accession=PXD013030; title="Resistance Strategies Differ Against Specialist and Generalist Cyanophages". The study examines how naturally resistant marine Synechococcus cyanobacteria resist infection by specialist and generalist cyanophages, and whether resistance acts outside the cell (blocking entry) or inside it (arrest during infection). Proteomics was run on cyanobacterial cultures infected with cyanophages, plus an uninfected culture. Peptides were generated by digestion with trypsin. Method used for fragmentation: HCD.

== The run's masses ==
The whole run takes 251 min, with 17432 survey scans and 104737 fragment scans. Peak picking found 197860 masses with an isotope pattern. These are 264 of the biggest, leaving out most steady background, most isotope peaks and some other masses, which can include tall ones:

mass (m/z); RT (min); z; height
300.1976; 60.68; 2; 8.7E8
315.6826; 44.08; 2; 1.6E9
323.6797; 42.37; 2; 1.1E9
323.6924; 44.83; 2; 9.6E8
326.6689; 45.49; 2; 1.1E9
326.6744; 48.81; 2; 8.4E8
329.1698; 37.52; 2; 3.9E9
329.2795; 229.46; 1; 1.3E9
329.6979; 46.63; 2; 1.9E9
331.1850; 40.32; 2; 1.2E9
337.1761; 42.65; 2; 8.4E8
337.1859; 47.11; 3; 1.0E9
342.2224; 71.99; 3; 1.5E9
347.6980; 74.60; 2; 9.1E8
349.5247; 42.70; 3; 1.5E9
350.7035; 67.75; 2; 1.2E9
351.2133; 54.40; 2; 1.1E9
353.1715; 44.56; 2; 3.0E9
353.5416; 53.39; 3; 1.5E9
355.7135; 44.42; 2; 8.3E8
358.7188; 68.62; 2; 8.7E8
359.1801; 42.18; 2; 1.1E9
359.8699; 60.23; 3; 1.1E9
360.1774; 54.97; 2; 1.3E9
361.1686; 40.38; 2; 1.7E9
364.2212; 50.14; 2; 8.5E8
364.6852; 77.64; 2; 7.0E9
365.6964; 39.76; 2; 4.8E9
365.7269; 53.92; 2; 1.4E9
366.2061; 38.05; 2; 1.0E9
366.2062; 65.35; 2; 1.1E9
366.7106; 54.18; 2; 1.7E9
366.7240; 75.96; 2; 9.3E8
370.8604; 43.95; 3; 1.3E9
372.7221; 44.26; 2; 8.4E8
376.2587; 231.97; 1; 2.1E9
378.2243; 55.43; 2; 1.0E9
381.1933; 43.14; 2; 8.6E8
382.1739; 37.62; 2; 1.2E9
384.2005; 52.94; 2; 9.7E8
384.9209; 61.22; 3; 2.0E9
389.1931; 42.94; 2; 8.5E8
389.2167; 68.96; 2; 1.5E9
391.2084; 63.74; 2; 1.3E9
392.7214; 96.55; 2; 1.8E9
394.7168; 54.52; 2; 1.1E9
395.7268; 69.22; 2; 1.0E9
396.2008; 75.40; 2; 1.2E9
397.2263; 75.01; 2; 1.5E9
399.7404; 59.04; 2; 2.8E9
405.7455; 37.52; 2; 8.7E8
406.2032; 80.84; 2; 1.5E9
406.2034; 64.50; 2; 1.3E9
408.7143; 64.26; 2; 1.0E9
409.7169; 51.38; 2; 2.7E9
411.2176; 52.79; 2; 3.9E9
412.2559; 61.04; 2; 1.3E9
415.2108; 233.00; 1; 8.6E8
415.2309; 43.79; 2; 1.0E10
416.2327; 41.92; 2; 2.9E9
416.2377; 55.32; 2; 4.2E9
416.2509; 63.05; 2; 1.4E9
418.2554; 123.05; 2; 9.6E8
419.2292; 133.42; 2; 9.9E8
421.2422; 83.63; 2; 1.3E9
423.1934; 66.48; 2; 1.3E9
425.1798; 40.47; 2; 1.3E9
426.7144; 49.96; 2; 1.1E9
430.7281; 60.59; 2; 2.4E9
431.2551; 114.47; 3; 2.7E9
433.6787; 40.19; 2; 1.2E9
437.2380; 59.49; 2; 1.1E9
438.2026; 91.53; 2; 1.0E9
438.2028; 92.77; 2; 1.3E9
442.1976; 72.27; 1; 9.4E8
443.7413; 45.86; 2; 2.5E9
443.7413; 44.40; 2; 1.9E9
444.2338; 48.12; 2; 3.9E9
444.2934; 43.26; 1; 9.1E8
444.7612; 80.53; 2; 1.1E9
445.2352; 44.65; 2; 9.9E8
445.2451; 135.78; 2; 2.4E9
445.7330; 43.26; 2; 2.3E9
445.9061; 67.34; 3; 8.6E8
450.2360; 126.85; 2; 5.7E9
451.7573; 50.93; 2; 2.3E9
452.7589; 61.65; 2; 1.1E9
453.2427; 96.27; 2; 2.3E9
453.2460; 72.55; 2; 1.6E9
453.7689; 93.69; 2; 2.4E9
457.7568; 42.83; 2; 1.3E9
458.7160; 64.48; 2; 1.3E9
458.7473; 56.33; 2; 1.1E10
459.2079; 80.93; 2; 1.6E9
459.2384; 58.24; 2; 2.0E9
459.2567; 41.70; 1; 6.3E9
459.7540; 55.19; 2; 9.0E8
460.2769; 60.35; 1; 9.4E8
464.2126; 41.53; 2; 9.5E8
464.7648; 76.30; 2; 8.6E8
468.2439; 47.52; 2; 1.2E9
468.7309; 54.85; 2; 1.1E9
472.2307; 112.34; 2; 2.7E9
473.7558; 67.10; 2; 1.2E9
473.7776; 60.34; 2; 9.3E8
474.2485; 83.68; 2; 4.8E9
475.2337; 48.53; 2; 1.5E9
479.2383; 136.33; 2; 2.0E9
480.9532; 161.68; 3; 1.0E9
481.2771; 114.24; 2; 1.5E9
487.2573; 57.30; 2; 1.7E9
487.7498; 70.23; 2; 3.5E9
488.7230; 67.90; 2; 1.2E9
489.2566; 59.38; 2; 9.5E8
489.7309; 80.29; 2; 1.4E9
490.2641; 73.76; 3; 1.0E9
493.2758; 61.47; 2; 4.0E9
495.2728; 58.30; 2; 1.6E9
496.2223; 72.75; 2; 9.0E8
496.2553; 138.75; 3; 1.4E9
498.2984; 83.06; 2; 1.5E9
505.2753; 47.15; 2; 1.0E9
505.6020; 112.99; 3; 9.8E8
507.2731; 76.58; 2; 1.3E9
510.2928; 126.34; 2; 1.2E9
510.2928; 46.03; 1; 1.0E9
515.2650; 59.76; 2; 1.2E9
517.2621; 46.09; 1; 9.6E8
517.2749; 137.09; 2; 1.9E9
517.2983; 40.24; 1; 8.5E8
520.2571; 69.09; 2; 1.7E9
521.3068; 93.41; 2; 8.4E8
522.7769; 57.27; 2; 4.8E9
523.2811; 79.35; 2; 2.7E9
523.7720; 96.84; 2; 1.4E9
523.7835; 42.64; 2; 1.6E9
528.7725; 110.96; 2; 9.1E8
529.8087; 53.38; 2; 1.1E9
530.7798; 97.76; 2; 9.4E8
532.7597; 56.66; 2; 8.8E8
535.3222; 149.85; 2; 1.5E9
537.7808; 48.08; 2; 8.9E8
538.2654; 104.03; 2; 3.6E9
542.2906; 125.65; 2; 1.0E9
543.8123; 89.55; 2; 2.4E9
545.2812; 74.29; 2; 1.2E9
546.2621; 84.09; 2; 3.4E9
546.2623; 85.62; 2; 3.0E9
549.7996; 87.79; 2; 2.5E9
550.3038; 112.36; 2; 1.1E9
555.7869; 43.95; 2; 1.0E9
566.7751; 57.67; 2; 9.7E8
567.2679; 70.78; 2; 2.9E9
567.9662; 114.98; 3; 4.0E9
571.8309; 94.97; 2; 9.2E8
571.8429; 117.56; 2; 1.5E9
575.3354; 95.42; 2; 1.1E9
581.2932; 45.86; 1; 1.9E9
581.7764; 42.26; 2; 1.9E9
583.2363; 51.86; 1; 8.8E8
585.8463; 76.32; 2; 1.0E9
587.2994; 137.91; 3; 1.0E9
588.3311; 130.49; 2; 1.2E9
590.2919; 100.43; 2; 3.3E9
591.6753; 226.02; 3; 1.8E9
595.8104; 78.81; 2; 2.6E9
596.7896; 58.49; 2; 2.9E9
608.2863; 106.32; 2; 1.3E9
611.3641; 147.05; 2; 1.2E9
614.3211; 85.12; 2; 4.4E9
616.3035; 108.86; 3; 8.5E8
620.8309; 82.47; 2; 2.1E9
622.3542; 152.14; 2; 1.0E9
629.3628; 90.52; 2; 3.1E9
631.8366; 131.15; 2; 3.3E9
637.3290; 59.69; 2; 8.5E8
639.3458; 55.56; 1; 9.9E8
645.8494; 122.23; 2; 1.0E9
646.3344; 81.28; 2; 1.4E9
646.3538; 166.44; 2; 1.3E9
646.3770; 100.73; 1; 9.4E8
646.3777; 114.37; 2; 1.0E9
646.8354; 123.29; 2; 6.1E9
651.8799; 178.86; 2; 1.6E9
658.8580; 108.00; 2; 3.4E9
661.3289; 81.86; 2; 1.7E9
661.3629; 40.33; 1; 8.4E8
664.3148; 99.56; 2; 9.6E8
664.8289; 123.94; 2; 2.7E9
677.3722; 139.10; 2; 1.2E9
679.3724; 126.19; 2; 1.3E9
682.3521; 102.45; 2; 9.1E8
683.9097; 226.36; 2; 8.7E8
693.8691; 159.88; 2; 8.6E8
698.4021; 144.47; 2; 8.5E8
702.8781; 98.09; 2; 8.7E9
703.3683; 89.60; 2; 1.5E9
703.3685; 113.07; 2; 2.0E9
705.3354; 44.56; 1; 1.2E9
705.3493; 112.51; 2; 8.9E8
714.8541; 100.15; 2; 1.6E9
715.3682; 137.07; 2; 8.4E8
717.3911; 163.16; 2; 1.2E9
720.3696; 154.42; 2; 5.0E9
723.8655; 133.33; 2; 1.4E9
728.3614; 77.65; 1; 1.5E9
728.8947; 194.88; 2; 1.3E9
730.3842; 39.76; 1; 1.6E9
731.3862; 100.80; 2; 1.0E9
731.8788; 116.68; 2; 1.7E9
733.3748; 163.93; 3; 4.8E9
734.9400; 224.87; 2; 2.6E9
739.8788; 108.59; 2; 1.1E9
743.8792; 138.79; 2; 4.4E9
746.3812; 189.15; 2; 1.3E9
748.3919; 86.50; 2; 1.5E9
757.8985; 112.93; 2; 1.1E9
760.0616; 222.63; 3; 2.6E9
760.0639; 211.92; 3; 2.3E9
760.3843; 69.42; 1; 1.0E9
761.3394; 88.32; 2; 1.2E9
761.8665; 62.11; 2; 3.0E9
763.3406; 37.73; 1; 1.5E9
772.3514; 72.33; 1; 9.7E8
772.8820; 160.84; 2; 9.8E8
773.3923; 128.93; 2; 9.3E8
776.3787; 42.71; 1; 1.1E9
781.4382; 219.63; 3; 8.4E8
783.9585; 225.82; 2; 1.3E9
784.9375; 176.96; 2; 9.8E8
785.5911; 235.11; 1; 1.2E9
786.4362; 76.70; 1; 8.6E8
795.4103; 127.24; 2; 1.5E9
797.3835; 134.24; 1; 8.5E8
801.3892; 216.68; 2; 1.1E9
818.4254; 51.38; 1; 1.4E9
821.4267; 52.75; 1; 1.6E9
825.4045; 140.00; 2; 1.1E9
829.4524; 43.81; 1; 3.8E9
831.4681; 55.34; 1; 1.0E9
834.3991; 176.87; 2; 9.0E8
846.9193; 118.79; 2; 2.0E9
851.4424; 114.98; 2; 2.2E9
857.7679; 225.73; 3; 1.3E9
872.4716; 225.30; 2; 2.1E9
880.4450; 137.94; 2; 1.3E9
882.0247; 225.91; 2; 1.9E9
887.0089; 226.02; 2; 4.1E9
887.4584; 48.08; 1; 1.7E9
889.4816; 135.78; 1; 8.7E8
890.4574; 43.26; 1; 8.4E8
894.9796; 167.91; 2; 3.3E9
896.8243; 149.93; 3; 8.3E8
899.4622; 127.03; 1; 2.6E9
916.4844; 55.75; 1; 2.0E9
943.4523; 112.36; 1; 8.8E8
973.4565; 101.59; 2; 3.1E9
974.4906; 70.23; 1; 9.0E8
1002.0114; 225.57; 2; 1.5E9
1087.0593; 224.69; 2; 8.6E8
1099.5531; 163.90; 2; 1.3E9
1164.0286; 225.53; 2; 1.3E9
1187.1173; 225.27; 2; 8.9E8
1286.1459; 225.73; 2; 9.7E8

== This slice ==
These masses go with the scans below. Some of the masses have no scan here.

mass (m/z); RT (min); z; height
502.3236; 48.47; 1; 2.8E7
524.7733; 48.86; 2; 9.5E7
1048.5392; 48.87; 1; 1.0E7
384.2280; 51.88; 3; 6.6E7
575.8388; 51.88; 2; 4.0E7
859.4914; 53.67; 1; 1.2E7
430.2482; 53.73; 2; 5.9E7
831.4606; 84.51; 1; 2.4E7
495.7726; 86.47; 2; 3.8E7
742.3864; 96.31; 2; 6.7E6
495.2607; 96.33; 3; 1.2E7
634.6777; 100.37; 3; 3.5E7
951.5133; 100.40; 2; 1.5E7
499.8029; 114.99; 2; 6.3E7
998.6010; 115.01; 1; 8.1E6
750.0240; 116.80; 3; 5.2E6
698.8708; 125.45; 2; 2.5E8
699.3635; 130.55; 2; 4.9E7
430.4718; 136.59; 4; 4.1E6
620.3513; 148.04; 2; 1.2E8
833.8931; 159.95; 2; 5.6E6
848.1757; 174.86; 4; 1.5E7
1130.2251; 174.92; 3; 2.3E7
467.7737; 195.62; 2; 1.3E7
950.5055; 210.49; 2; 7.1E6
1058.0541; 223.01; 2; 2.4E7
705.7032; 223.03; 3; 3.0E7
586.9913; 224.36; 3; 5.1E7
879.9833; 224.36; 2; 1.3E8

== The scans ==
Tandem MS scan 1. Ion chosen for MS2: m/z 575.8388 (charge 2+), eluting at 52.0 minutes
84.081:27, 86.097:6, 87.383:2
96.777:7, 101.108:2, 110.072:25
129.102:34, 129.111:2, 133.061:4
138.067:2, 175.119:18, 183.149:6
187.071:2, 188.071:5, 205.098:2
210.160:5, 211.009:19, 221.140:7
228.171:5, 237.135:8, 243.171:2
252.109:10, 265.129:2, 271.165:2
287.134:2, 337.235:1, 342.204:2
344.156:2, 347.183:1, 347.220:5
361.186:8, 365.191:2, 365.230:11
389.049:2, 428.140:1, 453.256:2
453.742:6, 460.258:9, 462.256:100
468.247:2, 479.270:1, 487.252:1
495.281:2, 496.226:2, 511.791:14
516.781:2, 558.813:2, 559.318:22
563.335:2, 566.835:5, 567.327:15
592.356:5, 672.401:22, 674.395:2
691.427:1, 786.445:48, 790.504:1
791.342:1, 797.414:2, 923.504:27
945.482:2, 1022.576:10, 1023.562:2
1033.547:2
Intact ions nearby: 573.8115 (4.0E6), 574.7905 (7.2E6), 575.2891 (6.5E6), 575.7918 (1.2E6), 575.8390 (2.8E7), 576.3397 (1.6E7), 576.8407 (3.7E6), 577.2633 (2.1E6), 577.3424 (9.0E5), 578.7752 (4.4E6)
Fragment ions:
462.256,y8^2
786.445,y7
84.081,imm K-17
923.504,y8
110.072,imm H
559.318,y5
672.401,y6
175.119,y1
567.327,precursor-17^2
511.791,y9^2
365.230,b3
252.109,int HN
1022.576,y9
460.258,y4
237.135,int VH
361.186,y3
86.097,imm L/I
453.742,y8-17^2
566.835,precursor-18^2
592.356,b5
210.160,b2-18
228.171,b2
347.220,b3-18
365.191,int HNL
101.108,a1
674.395,b6-17
1023.562,y9 M+1
344.156,y3-17
187.071,int GE
129.111,imm R
287.134,y2-17
453.256,y8-18^2
790.504,b7
337.235,a3
691.427,b6
479.270,b4
Proposed sequence: KVHNLVVGER
Confidence in the match: very strong

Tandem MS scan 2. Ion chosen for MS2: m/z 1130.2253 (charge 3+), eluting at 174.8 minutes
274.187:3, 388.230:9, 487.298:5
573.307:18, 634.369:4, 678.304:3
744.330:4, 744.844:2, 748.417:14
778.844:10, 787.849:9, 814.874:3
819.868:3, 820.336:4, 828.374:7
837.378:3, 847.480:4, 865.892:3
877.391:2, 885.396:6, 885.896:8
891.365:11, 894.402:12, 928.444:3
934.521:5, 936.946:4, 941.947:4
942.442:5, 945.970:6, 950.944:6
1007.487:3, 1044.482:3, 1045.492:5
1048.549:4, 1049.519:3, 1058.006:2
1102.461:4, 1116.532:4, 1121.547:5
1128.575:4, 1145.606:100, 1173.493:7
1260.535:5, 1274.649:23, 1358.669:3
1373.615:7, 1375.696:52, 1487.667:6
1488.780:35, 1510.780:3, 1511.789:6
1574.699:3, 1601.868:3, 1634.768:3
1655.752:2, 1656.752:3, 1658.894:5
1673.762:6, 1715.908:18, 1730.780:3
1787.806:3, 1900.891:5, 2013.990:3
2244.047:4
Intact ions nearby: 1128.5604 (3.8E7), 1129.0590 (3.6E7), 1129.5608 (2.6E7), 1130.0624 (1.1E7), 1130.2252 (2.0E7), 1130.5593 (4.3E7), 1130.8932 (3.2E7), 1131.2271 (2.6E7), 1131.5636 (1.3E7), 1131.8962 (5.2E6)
Fragment ions:
894.402,b18^2
891.365,b8
778.844,b15-18^2
787.849,b15^2
885.896,b18-17^2
828.374,b16-18^2
1373.615,b13
1173.493,b11
950.944,b19^2
1673.762,b16
885.396,b18-18^2
1487.667,b14
942.442,b19-17^2
1260.535,b12
1900.891,b19
744.330,b14^2
941.947,b19-18^2
2244.047,b22
1102.461,b10
820.336,b7
1049.519,b21-17^2
1007.487,b20^2
1730.780,b17
1787.806,b18
2013.990,b20
1574.699,b15
865.892,b17^2
678.304,b13-18^2
1656.752,b16-17
837.378,b16^2
744.844,b14^2 M+1
1058.006,b21^2
1655.752,b16-18
Proposed sequence: AAEYM(ox)THAPNASINSVGGIITEPN(deam)AVNFVNLR as its M+1 isotope
Confidence in the match: very weak
Other candidates: AAEYM(ox)THAPNASINSVGGIITEPNAVN(deam)FVNLR as its M+1 isotope (very weak); AAEYM(ox)THAPNASINSVGGIITEPNAVNFVN(deam)LR as its M+1 isotope (very weak)

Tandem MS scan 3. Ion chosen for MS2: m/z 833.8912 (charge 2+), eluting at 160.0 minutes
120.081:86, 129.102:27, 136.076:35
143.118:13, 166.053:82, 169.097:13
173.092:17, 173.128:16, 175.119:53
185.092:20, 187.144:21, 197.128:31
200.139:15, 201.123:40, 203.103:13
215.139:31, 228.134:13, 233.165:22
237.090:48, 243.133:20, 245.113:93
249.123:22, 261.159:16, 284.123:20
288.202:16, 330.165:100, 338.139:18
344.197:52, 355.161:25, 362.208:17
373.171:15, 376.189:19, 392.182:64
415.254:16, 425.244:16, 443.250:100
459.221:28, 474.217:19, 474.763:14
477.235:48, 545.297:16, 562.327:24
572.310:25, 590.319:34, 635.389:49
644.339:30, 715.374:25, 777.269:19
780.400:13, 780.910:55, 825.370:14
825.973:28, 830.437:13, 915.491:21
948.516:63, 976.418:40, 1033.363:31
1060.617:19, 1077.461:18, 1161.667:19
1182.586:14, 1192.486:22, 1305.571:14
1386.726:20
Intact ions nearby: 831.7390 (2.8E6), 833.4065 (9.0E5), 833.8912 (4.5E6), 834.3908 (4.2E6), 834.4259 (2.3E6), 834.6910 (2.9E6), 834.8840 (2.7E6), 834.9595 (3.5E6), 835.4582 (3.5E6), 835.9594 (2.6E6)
Fragment ions:
330.165,int LDT
120.081,imm F
166.053,y1
344.197,b3-18
477.235,int TFLD
237.090,y2
976.418,y9
590.319,b5
215.139,b2
197.128,b2-18
572.310,b5-18
562.327,a5
1192.486,y11
187.144,a2
376.189,int FLD
1077.461,y10
338.139,y3
173.092,y2-64
362.208,b3
1305.571,y12
1182.586,b11
825.370,precursor-17^2
Proposed sequence: LTFLDTPGHEAFTAM(ox)
Confidence in the match: weak
Other candidates: ITFLDTPGHEAFTAM(ox) (weak)
I/L variants: identical fragment masses.

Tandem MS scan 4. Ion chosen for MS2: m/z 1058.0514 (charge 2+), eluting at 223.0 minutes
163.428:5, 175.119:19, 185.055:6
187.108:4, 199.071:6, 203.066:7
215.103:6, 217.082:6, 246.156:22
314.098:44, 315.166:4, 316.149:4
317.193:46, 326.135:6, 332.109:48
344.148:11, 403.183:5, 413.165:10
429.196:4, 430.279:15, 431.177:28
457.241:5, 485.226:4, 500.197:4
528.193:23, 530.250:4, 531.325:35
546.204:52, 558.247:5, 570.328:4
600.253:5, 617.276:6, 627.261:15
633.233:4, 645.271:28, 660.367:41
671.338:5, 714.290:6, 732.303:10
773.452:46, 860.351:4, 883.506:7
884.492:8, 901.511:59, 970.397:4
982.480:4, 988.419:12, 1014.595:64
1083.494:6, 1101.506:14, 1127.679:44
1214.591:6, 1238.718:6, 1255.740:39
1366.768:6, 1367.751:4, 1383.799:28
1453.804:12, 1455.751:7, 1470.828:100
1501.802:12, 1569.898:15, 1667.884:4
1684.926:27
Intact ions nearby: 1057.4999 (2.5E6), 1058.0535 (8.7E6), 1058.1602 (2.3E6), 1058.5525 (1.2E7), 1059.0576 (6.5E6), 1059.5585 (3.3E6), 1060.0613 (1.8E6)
Fragment ions:
1470.828,y13
1014.595,y9
901.511,y8
546.204,b5
332.109,b3
317.193,y3
773.452,y7
1127.679,y10
314.098,b3-18
660.367,y6
1255.740,y11
531.325,y5
1383.799,y12
431.177,b4
645.271,b6
1684.926,y15
528.193,b5-18
246.156,y2
175.119,y1
430.279,y4
1569.898,y14
627.261,b6-18
1101.506,b10
1453.804,y13-17
988.419,b9
344.148,int EVD
413.165,b4-18
732.303,b7
884.492,y8-17
883.506,y8-18
203.066,b2
617.276,a6
185.055,b2-18
215.103,int VD
217.082,int SE
326.135,int EVD-18
1214.591,b11
1083.494,b10-18
1366.768,y12-17
714.290,b7-18
199.071,int SE-18
1238.718,y11-17
457.241,int SQQL
403.183,a4
1367.751,y12-17 M+1
1667.884,y15-17
316.149,int SEV
315.166,int VSQ
187.108,int VS
Proposed sequence: DSEVDVSQQLLQLETLAAR
Confidence in the match: very strong

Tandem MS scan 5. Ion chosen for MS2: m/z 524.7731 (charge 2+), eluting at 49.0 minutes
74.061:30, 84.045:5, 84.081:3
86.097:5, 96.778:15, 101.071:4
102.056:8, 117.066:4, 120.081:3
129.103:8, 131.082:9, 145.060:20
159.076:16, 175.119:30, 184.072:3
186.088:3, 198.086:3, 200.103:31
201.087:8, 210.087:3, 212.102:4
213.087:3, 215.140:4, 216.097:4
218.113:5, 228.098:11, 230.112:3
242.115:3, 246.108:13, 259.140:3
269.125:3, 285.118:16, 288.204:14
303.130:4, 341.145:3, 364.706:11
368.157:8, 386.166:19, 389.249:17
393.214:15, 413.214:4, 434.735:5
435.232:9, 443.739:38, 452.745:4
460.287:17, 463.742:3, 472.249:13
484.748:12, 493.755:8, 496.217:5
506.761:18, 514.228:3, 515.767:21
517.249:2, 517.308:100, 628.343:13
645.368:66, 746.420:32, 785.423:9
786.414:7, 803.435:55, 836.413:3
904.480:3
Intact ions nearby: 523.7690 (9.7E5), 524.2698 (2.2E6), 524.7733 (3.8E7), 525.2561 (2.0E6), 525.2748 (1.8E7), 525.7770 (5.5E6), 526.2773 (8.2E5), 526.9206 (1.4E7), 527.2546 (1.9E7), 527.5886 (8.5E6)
Fragment ions:
517.308,y5
645.368,y6
803.435,y8
443.739,y9-18^2
746.420,y7
74.061,imm T
175.119,y1
515.767,precursor-18^2
145.060,b2
386.166,b5-18
389.249,y3
460.287,y4
159.076,int GT
285.118,b4-18
393.214,y8-18^2
288.204,y2
246.108,b3
628.343,y6-17
472.249,y10-18^2
364.706,y7-18^2
228.098,b3-18
785.423,y8-18
131.082,int GT-28
786.414,y8-17
218.113,a3
84.045,imm Q-17
86.097,imm L/I
212.102,int TQ-18
101.071,imm Q
216.097,int GTG
117.066,a2
303.130,b4
452.745,y9^2
215.140,int TL
514.228,b6-18
198.086,int GTG-18
904.480,y9
230.112,int TQ
186.088,int QG
Proposed sequence: SGTGTQGATLR
Confidence in the match: very strong

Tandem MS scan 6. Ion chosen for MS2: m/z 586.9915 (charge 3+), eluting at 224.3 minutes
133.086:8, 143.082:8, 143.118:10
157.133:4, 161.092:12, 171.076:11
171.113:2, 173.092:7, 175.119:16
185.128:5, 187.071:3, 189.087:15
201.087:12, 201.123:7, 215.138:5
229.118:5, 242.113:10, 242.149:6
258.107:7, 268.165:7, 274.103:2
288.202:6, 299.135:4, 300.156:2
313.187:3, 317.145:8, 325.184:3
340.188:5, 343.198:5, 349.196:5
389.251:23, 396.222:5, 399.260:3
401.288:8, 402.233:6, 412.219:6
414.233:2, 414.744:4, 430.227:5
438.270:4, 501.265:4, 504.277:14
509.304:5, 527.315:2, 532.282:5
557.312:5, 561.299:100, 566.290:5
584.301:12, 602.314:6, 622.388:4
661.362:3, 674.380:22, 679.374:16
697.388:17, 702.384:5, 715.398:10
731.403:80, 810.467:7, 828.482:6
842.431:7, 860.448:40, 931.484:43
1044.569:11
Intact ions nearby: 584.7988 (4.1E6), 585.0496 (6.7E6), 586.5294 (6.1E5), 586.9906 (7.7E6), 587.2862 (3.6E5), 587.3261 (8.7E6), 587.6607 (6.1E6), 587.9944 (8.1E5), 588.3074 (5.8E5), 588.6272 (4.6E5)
Fragment ions:
561.299,y5
731.403,y7
931.484,y9
860.448,y8
389.251,y3
674.380,y6
697.388,b8-18
175.119,y1
189.087,b2
504.277,y4
201.087,int AE
584.301,b7-18
161.092,a2
1044.569,y10
171.076,b2-18
715.398,b8
242.113,b3-18
143.118,int GI-28
317.145,b4
842.431,y8-18
258.107,int AEG
810.467,b9-18
173.092,int TA
412.219,b5-18
602.314,b7
828.482,b9
288.202,y2
402.233,a5
242.149,int AGI
185.128,int IA
343.198,int TAGI
215.138,int TL
430.227,b5
157.133,int IA-28
501.265,b6
299.135,b4-18
187.071,int EG
313.187,int AGIA
399.260,int IATL
274.103,int GDT
171.113,int GI
300.156,int EGL
Proposed sequence: STAGIATLLAEGLGDTIR
Confidence in the match: very strong

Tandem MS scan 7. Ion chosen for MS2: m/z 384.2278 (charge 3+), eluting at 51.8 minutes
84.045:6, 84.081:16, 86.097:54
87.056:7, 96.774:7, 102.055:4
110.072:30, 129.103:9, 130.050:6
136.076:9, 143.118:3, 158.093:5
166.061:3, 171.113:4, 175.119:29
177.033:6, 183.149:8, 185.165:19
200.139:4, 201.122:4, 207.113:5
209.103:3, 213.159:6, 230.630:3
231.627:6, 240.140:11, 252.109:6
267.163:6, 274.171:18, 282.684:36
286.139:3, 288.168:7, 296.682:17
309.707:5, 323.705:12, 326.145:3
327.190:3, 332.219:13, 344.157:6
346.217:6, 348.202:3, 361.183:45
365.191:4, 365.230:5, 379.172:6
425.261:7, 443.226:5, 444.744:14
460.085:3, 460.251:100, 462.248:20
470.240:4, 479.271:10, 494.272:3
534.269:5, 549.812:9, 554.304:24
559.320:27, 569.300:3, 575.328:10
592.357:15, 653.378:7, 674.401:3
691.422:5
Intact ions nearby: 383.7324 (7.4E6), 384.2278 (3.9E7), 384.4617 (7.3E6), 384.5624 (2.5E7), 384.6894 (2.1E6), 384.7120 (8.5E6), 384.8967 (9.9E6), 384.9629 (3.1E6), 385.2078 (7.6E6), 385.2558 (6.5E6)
The same neutral mass as scan 1, in a different charge state and at about the same time. The peaks in common include scan 1's b3, b4, b5, b6, y1, y3, y4 and y5.
Fragment ions:
460.251,y4
86.097,imm L/I
361.183,y3
110.072,imm H
175.119,y1
559.320,y5
185.165,int LV-28
296.682,b5^2
84.081,imm K-17
592.357,b5
240.140,b4^2
575.328,b5-17
479.271,b4
87.056,imm N
288.168,b5-17^2
231.627,b4-17^2
346.217,b6^2
84.045,imm E-18
213.159,int LV
252.109,int HN
344.157,y3-17
443.226,y4-17
365.230,b3
691.422,b6
158.093,y1-17
365.191,int HNL
102.055,imm E
286.139,int VGE
348.202,b3-17
230.630,y4^2
674.401,b6-17
Proposed sequence: KVHNLVVGER
Confidence in the match: very strong

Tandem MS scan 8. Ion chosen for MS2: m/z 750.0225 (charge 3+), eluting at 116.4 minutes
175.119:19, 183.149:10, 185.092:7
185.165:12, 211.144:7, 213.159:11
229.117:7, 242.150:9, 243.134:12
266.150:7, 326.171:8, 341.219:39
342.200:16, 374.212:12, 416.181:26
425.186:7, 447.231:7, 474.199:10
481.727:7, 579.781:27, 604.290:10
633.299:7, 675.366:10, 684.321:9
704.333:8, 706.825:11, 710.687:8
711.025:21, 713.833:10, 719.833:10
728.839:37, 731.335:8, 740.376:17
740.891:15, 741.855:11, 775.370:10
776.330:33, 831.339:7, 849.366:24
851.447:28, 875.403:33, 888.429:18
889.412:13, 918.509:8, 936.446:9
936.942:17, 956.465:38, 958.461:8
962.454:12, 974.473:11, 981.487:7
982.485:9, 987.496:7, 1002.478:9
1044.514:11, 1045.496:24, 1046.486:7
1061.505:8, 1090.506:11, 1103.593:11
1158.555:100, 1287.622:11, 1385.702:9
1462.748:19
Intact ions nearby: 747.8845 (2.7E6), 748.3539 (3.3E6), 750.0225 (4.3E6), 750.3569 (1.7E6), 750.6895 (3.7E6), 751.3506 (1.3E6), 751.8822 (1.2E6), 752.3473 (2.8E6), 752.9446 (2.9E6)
Fragment ions:
1158.555,y10
956.465,y8-18
875.403,y7
776.330,y6
579.781,y10^2
849.366,b8
175.119,y1
962.454,b9
974.473,y8
1090.506,b10
604.290,y4
183.149,a2
684.321,b7-18
326.171,b3
1061.505,y9
211.144,b2
Proposed sequence: PLDSTSTM(ox)LQPSVVGDEHYR
Confidence in the match: very strong

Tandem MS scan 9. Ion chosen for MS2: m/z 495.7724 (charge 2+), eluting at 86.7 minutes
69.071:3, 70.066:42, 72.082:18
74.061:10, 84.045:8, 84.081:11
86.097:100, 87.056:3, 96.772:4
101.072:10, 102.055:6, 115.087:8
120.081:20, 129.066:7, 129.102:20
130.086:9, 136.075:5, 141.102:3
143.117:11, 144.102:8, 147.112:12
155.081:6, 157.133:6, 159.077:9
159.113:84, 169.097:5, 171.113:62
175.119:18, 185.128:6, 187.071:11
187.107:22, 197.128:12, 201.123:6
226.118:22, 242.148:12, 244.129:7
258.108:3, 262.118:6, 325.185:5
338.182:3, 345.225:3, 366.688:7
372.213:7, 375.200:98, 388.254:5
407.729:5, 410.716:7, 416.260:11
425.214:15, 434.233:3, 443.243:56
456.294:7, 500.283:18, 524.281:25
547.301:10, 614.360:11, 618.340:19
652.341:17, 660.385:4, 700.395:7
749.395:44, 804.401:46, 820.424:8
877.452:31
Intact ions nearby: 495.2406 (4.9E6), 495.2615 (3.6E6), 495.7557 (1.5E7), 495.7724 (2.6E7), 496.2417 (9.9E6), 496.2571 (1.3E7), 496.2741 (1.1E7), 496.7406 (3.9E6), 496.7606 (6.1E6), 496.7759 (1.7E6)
Fragment ions:
86.097,imm L/I
375.200,y6^2
159.113,int VS-28
171.113,b2
749.395,y6
70.066,imm P
877.452,y8
524.281,y4
226.118,int PQ
187.107,int VS
175.119,y1
72.082,imm V
652.341,y5
425.214,y3
242.148,b3
143.117,a2
101.072,imm Q
84.045,imm Q-17
820.424,y7
129.066,int GA
410.716,y7^2
366.688,y6-17^2
325.185,int PQV
169.097,int AP
136.075,imm Y
141.102,int AP-28
338.182,y2
Proposed sequence: IGAPQVSYR
Confidence in the match: very strong

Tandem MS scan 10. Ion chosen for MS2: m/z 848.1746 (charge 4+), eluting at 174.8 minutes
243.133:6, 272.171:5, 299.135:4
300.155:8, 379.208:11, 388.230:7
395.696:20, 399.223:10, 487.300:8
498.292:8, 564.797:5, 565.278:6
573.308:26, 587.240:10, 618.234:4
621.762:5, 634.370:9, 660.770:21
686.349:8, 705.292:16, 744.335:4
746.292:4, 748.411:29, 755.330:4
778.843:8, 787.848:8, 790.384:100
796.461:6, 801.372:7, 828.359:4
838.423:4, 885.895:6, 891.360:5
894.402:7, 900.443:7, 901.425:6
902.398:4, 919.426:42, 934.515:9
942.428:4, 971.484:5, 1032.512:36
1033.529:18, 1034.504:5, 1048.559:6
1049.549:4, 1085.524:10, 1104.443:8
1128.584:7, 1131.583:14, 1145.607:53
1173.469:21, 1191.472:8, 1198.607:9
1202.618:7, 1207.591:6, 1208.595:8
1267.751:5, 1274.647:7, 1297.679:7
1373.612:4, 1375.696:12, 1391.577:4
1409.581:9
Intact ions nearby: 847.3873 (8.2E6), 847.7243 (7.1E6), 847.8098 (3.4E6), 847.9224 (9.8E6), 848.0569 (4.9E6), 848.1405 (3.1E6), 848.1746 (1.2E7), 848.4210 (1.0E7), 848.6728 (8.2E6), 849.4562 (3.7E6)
Fragment ions: no ion series assigned
Proposed sequence: no peptide assigned

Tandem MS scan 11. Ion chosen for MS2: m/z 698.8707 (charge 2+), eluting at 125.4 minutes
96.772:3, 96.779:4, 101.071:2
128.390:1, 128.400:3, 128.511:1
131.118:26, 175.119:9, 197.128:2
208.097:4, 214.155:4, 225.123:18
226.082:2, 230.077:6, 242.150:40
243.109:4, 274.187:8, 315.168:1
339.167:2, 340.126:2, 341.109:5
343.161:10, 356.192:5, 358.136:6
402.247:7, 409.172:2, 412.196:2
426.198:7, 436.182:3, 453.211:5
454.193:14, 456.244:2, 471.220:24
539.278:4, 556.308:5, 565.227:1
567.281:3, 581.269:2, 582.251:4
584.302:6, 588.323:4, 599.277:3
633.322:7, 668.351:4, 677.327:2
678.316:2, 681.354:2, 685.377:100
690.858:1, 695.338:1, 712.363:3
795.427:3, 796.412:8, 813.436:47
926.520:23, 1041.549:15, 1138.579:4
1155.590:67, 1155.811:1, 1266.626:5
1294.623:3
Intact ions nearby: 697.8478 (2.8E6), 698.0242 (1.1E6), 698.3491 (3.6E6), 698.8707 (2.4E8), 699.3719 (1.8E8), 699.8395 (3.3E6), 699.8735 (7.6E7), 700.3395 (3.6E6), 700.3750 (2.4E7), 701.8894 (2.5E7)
Fragment ions:
685.377,y5
1155.590,y9
813.436,y6
242.150,b2
471.220,b4
926.520,y7
225.123,b2-17
1041.549,y8
454.193,b4-17
343.161,int NDI
175.119,y1
796.412,y6-17
274.187,y2
633.322,y10-18^2
402.247,y3
584.302,b5
230.077,int ND
358.136,int QND
556.308,a5
1266.626,y10-17
453.211,b4-18
356.192,b3
588.323,y4
668.351,y5-17
243.109,int QN
214.155,a2
712.363,b6
567.281,b5-17
412.196,int QPW
101.071,imm Q
339.167,b3-17
695.338,b6-17
Proposed sequence: LQNDIQPWQVR
Confidence in the match: moderate
Other candidates: IQNDIQPWQVR (very weak)
I/L variants: identical fragment masses.

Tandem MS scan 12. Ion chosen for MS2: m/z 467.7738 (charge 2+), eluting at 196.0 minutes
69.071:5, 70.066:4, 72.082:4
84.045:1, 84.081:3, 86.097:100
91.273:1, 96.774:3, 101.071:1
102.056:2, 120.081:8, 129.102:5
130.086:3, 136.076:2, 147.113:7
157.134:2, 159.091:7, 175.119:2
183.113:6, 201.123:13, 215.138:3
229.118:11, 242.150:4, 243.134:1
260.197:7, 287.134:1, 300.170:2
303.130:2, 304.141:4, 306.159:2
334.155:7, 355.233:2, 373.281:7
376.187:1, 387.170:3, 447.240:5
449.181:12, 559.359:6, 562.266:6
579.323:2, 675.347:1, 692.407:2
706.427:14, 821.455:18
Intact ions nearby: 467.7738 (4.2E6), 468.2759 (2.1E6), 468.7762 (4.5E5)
Fragment ions:
86.097,imm L/I
821.455,y6
706.427,y5
201.123,a2
449.181,int DFW
229.118,b2
120.081,imm F
147.113,y1
159.091,imm W
260.197,y2
334.155,int FW
373.281,y3
562.266,b4
559.359,y4
447.240,int FWL
129.102,y1-18
130.086,y1-17
84.081,imm K-17
300.170,int WL
306.159,int FW-28
675.347,b5
376.187,b3
Proposed sequence: IDFWLLK
Confidence in the match: very strong

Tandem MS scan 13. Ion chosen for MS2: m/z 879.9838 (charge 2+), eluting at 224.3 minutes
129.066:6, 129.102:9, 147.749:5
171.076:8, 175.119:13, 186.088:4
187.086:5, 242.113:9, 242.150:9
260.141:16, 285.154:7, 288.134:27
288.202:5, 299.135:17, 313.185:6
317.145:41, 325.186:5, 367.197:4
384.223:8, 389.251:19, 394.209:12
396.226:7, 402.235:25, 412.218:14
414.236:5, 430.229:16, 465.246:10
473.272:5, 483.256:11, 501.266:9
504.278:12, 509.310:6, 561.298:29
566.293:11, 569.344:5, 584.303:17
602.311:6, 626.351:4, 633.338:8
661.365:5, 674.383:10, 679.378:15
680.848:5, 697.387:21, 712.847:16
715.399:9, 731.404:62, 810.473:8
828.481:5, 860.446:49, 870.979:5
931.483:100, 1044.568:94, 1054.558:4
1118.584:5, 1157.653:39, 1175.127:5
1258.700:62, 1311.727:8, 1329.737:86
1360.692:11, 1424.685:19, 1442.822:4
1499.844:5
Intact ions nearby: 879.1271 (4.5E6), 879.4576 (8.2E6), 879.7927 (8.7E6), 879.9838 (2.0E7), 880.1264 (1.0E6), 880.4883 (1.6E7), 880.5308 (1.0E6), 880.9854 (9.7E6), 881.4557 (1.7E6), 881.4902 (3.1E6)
Same neutral mass as scan 6, in a different charge state and at about the same time. Recurring here: that scan's y3, y4, y5, y6, y7, y8, y9 and y10.
Fragment ions:
931.483,y9
1044.568,y10
1329.737,y13
731.404,y7
1258.700,y12
860.446,y8
317.145,b4
1157.653,y11
561.298,y5
402.235,a5
697.387,b8-18
389.251,y3
299.135,b4-18
584.303,b7-18
430.229,b5
412.218,b5-18
175.119,y1
504.278,y4
483.256,b6-18
674.383,y6
242.113,b3-18
501.266,b6
715.399,b8
242.150,int AGI
810.473,b9-18
171.076,b2-18
1311.727,y13-18
602.311,b7
313.185,int AGIA
129.066,int AG
473.272,a6
828.481,b9
1499.844,y15
288.202,y2
870.979,precursor-18^2
1442.822,y14
Proposed sequence: STAGIATLLAEGLGDTIR
Confidence in the match: very strong

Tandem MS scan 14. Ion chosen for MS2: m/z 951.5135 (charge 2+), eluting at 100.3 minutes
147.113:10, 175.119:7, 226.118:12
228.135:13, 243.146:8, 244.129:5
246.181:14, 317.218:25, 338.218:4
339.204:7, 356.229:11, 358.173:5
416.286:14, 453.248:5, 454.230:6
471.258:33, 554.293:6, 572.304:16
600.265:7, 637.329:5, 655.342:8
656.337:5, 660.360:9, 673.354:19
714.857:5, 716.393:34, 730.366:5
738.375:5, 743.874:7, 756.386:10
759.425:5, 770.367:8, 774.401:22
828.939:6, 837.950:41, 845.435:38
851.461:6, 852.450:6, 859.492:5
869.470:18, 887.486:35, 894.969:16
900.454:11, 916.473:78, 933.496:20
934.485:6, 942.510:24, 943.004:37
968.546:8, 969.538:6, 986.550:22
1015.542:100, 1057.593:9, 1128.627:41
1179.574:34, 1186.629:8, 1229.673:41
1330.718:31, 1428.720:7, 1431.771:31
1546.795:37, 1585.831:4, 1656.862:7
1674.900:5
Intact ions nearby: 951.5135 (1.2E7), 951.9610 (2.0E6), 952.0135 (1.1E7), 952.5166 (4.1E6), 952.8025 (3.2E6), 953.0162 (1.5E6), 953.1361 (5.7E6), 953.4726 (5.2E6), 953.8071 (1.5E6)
Fragment ions:
1015.542,y10
916.473,y9
1229.673,y12
1128.627,y11
837.950,y16^2
845.435,y8
1546.795,y15
943.004,precursor-17^2
887.486,b8
716.393,y7
471.258,b4
1330.718,y13
1431.771,y14
317.218,y3
942.510,precursor-18^2
986.550,b9
774.401,b7
673.354,b6
869.470,b8-18
572.304,b5
894.969,y17^2
416.286,y4
246.181,y2
228.135,b2
356.229,b3
147.113,y1
756.386,b7-18
1057.593,b10
243.146,int NK
655.342,b6-18
1186.629,b11
968.546,b9-18
743.874,b14^2
339.204,b3-17
1656.862,b16
969.538,b9-18 M+1
554.293,b5-18
454.230,b4-17
859.492,a8
656.337,b6-18 M+1
1674.900,y16
244.129,int KD
358.173,int NKD
453.248,b4-18
338.218,b3-18
Proposed sequence: INKDTTTIVAEGNEVAVK
Confidence in the match: very strong

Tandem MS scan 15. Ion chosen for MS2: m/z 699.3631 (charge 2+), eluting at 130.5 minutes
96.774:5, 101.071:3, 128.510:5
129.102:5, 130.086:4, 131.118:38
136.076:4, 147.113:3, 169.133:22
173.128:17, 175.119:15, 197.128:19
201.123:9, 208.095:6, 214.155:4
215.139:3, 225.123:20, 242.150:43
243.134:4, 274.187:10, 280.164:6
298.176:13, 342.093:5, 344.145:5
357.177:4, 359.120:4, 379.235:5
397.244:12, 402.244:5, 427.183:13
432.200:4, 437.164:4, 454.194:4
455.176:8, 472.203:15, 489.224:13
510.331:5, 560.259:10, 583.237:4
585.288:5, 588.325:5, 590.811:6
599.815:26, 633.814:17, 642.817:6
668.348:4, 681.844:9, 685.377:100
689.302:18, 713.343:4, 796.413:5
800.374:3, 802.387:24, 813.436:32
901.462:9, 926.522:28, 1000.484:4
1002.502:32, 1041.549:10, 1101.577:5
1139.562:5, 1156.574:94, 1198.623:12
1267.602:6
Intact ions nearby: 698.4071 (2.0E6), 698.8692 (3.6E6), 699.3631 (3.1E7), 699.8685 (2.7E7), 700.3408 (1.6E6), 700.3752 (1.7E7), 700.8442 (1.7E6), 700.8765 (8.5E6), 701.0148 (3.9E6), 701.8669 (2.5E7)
Fragment ions:
685.377,y5
1156.574,y9
242.150,b2
813.436,y6
926.522,y7
225.123,b2-17
633.814,y10-18^2
175.119,y1
472.203,b4
1041.549,y8
274.187,y2
455.176,b4-17
1267.602,y10-17
642.817,y10^2
344.145,int N(deam)DI
585.288,b5
588.325,y4
796.413,y6-17
402.244,y3
454.194,b4-18
359.120,int QN(deam)D
668.348,y5-17
713.343,b6
357.177,b3
214.155,a2
101.071,imm Q
Proposed sequence: LQN(deam)DIQPWQVR
Confidence in the match: moderate
Other candidates: IQN(deam)DIQPWQVR (very weak)
I/L variants: identical fragment masses.

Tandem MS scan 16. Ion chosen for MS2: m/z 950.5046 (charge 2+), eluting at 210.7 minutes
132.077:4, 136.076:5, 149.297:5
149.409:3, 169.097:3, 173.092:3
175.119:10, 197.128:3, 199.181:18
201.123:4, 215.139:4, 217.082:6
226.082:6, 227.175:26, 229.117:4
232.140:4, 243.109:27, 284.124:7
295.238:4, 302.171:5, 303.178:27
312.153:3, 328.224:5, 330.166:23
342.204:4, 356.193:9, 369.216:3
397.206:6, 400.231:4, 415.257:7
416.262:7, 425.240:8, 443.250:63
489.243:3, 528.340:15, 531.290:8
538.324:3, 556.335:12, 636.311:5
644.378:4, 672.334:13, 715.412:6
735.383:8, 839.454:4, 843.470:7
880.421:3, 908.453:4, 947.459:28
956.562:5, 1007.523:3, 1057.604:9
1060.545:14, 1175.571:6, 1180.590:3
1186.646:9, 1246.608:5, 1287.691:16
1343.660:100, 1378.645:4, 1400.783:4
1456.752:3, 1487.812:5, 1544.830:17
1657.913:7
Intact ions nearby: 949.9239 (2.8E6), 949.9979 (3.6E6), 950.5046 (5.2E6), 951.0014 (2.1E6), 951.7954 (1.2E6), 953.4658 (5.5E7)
Fragment ions:
303.178,y3
243.109,b2
1544.830,y15
1287.691,y12
175.119,y1
356.193,b3
1057.604,y10
1186.646,y11
531.290,y5
416.262,y4
1657.913,y16
843.470,y8
226.082,b2-17
715.412,y7
956.562,y9
1487.812,y14
302.171,int SLT
1400.783,y13
232.140,y2
342.204,int IDL
644.378,y6
Proposed sequence: NQIGSLTETLQAIDLAGR
Confidence in the match: strong

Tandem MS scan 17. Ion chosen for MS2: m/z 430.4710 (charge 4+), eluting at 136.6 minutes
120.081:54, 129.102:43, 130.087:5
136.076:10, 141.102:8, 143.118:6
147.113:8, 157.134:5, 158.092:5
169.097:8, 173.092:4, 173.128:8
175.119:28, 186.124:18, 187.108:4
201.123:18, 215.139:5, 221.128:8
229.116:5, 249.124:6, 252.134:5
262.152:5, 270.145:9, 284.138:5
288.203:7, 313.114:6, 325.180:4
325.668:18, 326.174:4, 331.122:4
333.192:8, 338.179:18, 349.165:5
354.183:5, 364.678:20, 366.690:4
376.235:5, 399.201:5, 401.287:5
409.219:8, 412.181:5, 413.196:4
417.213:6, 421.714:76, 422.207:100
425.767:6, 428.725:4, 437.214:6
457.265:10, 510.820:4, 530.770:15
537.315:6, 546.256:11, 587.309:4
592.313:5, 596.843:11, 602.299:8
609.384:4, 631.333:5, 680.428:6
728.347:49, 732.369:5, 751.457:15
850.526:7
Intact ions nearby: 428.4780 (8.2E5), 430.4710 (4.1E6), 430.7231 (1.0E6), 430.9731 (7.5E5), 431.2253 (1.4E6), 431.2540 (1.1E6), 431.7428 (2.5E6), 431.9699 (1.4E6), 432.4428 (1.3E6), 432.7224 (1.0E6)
Fragment ions:
120.081,imm F
728.347,y6
175.119,y1
364.678,y6^2
530.770,y9^2
546.256,b5
270.145,b3
169.097,b2
141.102,a2
333.192,int FGK
417.213,b4
437.214,y3
252.134,b3-18
354.183,y9^3
399.201,b4-18
158.092,y1-17
587.309,y10^2
428.725,y7^2
Proposed sequence: PATFELFGKPGHFDR
Confidence in the match: very strong

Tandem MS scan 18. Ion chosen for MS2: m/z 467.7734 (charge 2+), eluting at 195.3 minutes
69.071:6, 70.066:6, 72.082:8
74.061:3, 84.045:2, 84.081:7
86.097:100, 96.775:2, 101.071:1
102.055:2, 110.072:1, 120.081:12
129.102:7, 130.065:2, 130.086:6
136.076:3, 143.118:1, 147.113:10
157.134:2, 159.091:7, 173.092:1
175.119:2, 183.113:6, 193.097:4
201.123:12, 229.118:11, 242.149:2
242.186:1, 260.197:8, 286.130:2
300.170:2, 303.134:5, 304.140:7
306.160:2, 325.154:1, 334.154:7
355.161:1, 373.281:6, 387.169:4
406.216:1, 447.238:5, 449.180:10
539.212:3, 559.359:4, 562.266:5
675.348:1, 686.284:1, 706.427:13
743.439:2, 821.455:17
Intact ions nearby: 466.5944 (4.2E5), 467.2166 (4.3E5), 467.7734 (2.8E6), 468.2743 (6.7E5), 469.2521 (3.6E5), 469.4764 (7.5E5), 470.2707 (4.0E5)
Same precursor as scan 12. Recurring here: scan 12's b4, b5, y1, y2, y3, y4, y5 and y6.
Fragment ions:
86.097,imm L/I
821.455,y6
706.427,y5
201.123,a2
120.081,imm F
229.118,b2
449.180,int DFW
147.113,y1
260.197,y2
159.091,imm W
129.102,y1-18
334.154,int FW
84.081,imm K-17
130.086,y1-17
373.281,y3
562.266,b4
447.238,int FWL
559.359,y4
300.170,int WL
306.160,int FW-28
675.348,b5
242.186,y2-18
Proposed sequence: IDFWLLK
Confidence in the match: very strong

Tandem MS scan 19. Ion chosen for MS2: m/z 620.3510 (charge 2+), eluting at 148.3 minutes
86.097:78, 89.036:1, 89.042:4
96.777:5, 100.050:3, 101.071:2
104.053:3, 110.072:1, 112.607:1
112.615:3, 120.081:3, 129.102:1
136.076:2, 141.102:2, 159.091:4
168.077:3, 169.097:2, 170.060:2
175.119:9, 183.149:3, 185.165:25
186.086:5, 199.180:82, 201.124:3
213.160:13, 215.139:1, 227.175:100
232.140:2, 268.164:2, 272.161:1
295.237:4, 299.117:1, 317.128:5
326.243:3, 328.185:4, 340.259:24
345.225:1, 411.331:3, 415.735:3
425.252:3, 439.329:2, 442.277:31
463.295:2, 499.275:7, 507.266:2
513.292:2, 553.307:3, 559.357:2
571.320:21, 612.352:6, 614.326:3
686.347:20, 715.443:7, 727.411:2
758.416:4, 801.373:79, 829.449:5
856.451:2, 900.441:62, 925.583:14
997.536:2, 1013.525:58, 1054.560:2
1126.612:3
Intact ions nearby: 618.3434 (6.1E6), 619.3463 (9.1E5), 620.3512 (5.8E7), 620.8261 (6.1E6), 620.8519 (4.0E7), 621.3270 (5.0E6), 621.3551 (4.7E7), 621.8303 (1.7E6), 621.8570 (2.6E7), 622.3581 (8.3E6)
Fragment ions:
227.175,b2
199.180,a2
801.373,y7
86.097,imm L/I
900.441,y8
1013.525,y9
442.277,y4
185.165,int LV-28
340.259,b3
571.320,y5
686.347,y6
213.160,int LV
175.119,y1
328.185,int LVD
326.243,int LLV
425.252,y4-17
411.331,a4
1126.612,y10
553.307,y5-18
439.329,b4
507.266,y9^2
268.164,int PGL
345.225,y3
Proposed sequence: ILLVDDEPGLR
Confidence in the match: very weak
Other candidates: LLLVDDEPGLR (very weak); ILLVDDEPGIR (very weak)
I/L variants: identical fragment masses.

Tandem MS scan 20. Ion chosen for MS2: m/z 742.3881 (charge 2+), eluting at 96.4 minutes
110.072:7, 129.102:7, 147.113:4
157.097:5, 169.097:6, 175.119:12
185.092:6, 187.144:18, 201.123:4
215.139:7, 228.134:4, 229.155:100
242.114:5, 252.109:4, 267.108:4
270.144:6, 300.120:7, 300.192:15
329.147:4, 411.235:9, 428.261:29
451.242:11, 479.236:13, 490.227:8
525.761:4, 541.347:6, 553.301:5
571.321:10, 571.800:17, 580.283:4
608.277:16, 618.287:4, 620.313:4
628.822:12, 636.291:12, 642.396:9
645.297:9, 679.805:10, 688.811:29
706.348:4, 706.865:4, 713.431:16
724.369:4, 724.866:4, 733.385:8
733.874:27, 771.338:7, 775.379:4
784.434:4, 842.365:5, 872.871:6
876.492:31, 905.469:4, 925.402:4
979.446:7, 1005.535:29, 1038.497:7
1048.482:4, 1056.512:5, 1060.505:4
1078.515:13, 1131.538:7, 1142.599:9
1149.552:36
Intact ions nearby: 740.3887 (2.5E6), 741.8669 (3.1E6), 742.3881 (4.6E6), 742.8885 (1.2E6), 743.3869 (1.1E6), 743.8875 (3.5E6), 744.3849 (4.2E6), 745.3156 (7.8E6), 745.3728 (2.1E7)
Fragment ions:
876.492,y8
428.261,y4
1005.535,y9
733.874,precursor-17^2
187.144,int TI-28
571.800,y10^2
608.277,b6
713.431,y7
479.236,b5
175.119,y1
628.822,y11^2
451.242,a5
642.396,y6
411.235,y4-17
1142.599,y10
733.385,precursor-18^2
110.072,imm H
1038.497,b10-18
129.102,int GV-28
771.338,b7
215.139,int TI
541.347,y5
157.097,int GV
1056.512,b10
267.108,int HE
620.313,y11-17^2
706.865,y13^2
228.134,b3
580.283,a6
252.109,int NH
Proposed sequence: AGVNHEYATIPGVR
Confidence in the match: very strong

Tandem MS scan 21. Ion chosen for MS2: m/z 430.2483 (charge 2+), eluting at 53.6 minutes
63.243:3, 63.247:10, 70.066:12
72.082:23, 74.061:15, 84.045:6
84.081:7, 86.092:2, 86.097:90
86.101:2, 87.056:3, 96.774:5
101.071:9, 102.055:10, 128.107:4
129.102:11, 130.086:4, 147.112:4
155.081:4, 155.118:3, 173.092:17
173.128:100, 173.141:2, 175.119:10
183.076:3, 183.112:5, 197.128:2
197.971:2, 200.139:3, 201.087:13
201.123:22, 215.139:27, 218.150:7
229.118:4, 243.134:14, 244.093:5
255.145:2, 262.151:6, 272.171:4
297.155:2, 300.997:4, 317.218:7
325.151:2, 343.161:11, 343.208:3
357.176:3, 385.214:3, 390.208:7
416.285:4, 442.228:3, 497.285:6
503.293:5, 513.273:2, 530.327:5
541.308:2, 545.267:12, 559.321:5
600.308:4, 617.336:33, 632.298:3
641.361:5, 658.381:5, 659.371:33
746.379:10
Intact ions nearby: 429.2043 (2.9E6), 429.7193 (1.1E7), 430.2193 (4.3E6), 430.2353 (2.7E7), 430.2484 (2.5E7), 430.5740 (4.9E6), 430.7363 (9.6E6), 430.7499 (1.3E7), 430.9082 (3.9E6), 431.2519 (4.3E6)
Fragment ions:
173.128,a2
659.371,y6
72.082,imm V
201.123,b2
74.061,a1
129.102,y1-18
343.161,int VEN
102.055,imm E
317.218,y3
84.081,imm K-17
218.150,y2
84.045,imm E-18
530.327,y5
641.361,y6-18
183.112,b2-18
147.112,y1
416.285,y4
130.086,y1-17
87.056,imm N
200.139,y2-18
442.228,int VENV
325.151,int VEN-18
Proposed sequence: TVENVVAK
Confidence in the match: very strong

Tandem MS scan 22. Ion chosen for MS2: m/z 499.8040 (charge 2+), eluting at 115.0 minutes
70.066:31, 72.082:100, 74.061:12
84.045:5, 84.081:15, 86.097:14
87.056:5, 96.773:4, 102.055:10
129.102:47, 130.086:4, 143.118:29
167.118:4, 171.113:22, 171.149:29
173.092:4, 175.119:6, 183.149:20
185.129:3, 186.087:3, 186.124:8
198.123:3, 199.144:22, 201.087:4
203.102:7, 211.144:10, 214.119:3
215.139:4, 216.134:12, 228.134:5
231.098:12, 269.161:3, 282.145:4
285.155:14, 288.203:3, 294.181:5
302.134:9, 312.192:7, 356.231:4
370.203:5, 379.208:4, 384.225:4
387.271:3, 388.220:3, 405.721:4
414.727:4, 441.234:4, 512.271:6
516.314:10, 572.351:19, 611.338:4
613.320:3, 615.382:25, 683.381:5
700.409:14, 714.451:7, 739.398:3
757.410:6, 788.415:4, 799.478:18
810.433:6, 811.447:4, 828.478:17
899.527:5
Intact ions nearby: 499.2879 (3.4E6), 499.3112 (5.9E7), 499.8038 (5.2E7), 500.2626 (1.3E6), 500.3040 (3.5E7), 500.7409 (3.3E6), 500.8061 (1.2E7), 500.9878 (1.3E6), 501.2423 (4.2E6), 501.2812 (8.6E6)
Fragment ions:
72.082,imm V
143.118,a2
615.382,y5
171.113,b2
86.097,imm L/I
285.155,b3
516.314,y4
102.055,imm E
714.451,y6
175.119,y1
899.527,y8
87.056,imm N
84.045,imm E-18
384.225,b4
356.231,a4
387.271,y3
288.203,y2
Proposed sequence: VANVVEVLR
Confidence in the match: very strong

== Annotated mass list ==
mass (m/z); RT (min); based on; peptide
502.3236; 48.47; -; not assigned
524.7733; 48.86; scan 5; SGTGTQGATLR
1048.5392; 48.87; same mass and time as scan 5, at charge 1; SGTGTQGATLR
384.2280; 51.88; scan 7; KVHNLVVGER
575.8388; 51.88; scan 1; KVHNLVVGER
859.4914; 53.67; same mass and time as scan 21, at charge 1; TVENVVAK
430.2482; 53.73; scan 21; TVENVVAK
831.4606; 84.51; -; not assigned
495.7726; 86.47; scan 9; IGAPQVSYR
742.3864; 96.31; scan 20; AGVNHEYATIPGVR
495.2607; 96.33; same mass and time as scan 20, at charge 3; AGVNHEYATIPGVR
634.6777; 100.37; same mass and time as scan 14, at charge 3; INKDTTTIVAEGNEVAVK
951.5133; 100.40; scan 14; INKDTTTIVAEGNEVAVK
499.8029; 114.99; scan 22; VANVVEVLR
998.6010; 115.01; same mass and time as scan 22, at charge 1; VANVVEVLR
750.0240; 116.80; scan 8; PLDSTSTM(ox)LQPSVVGDEHYR
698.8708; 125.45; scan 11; LQNDIQPWQVR (I or L uncertain)
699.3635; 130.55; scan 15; LQN(deam)DIQPWQVR (I or L uncertain)
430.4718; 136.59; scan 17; PATFELFGKPGHFDR
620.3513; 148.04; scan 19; ILLVDDEPGLR (I or L uncertain)
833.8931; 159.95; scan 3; LTFLDTPGHEAFTAM(ox) (I or L uncertain)
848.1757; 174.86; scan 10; not assigned
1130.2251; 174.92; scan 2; AAEYM(ox)THAPNASINSVGGIITEPN(deam)AVNFVNLR as its M+1 isotope (uncertain)
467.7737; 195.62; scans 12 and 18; IDFWLLK
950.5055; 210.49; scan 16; NQIGSLTETLQAIDLAGR
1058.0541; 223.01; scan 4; DSEVDVSQQLLQLETLAAR
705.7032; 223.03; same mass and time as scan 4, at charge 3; DSEVDVSQQLLQLETLAAR
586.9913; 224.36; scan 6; STAGIATLLAEGLGDTIR
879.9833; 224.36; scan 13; STAGIATLLAEGLGDTIR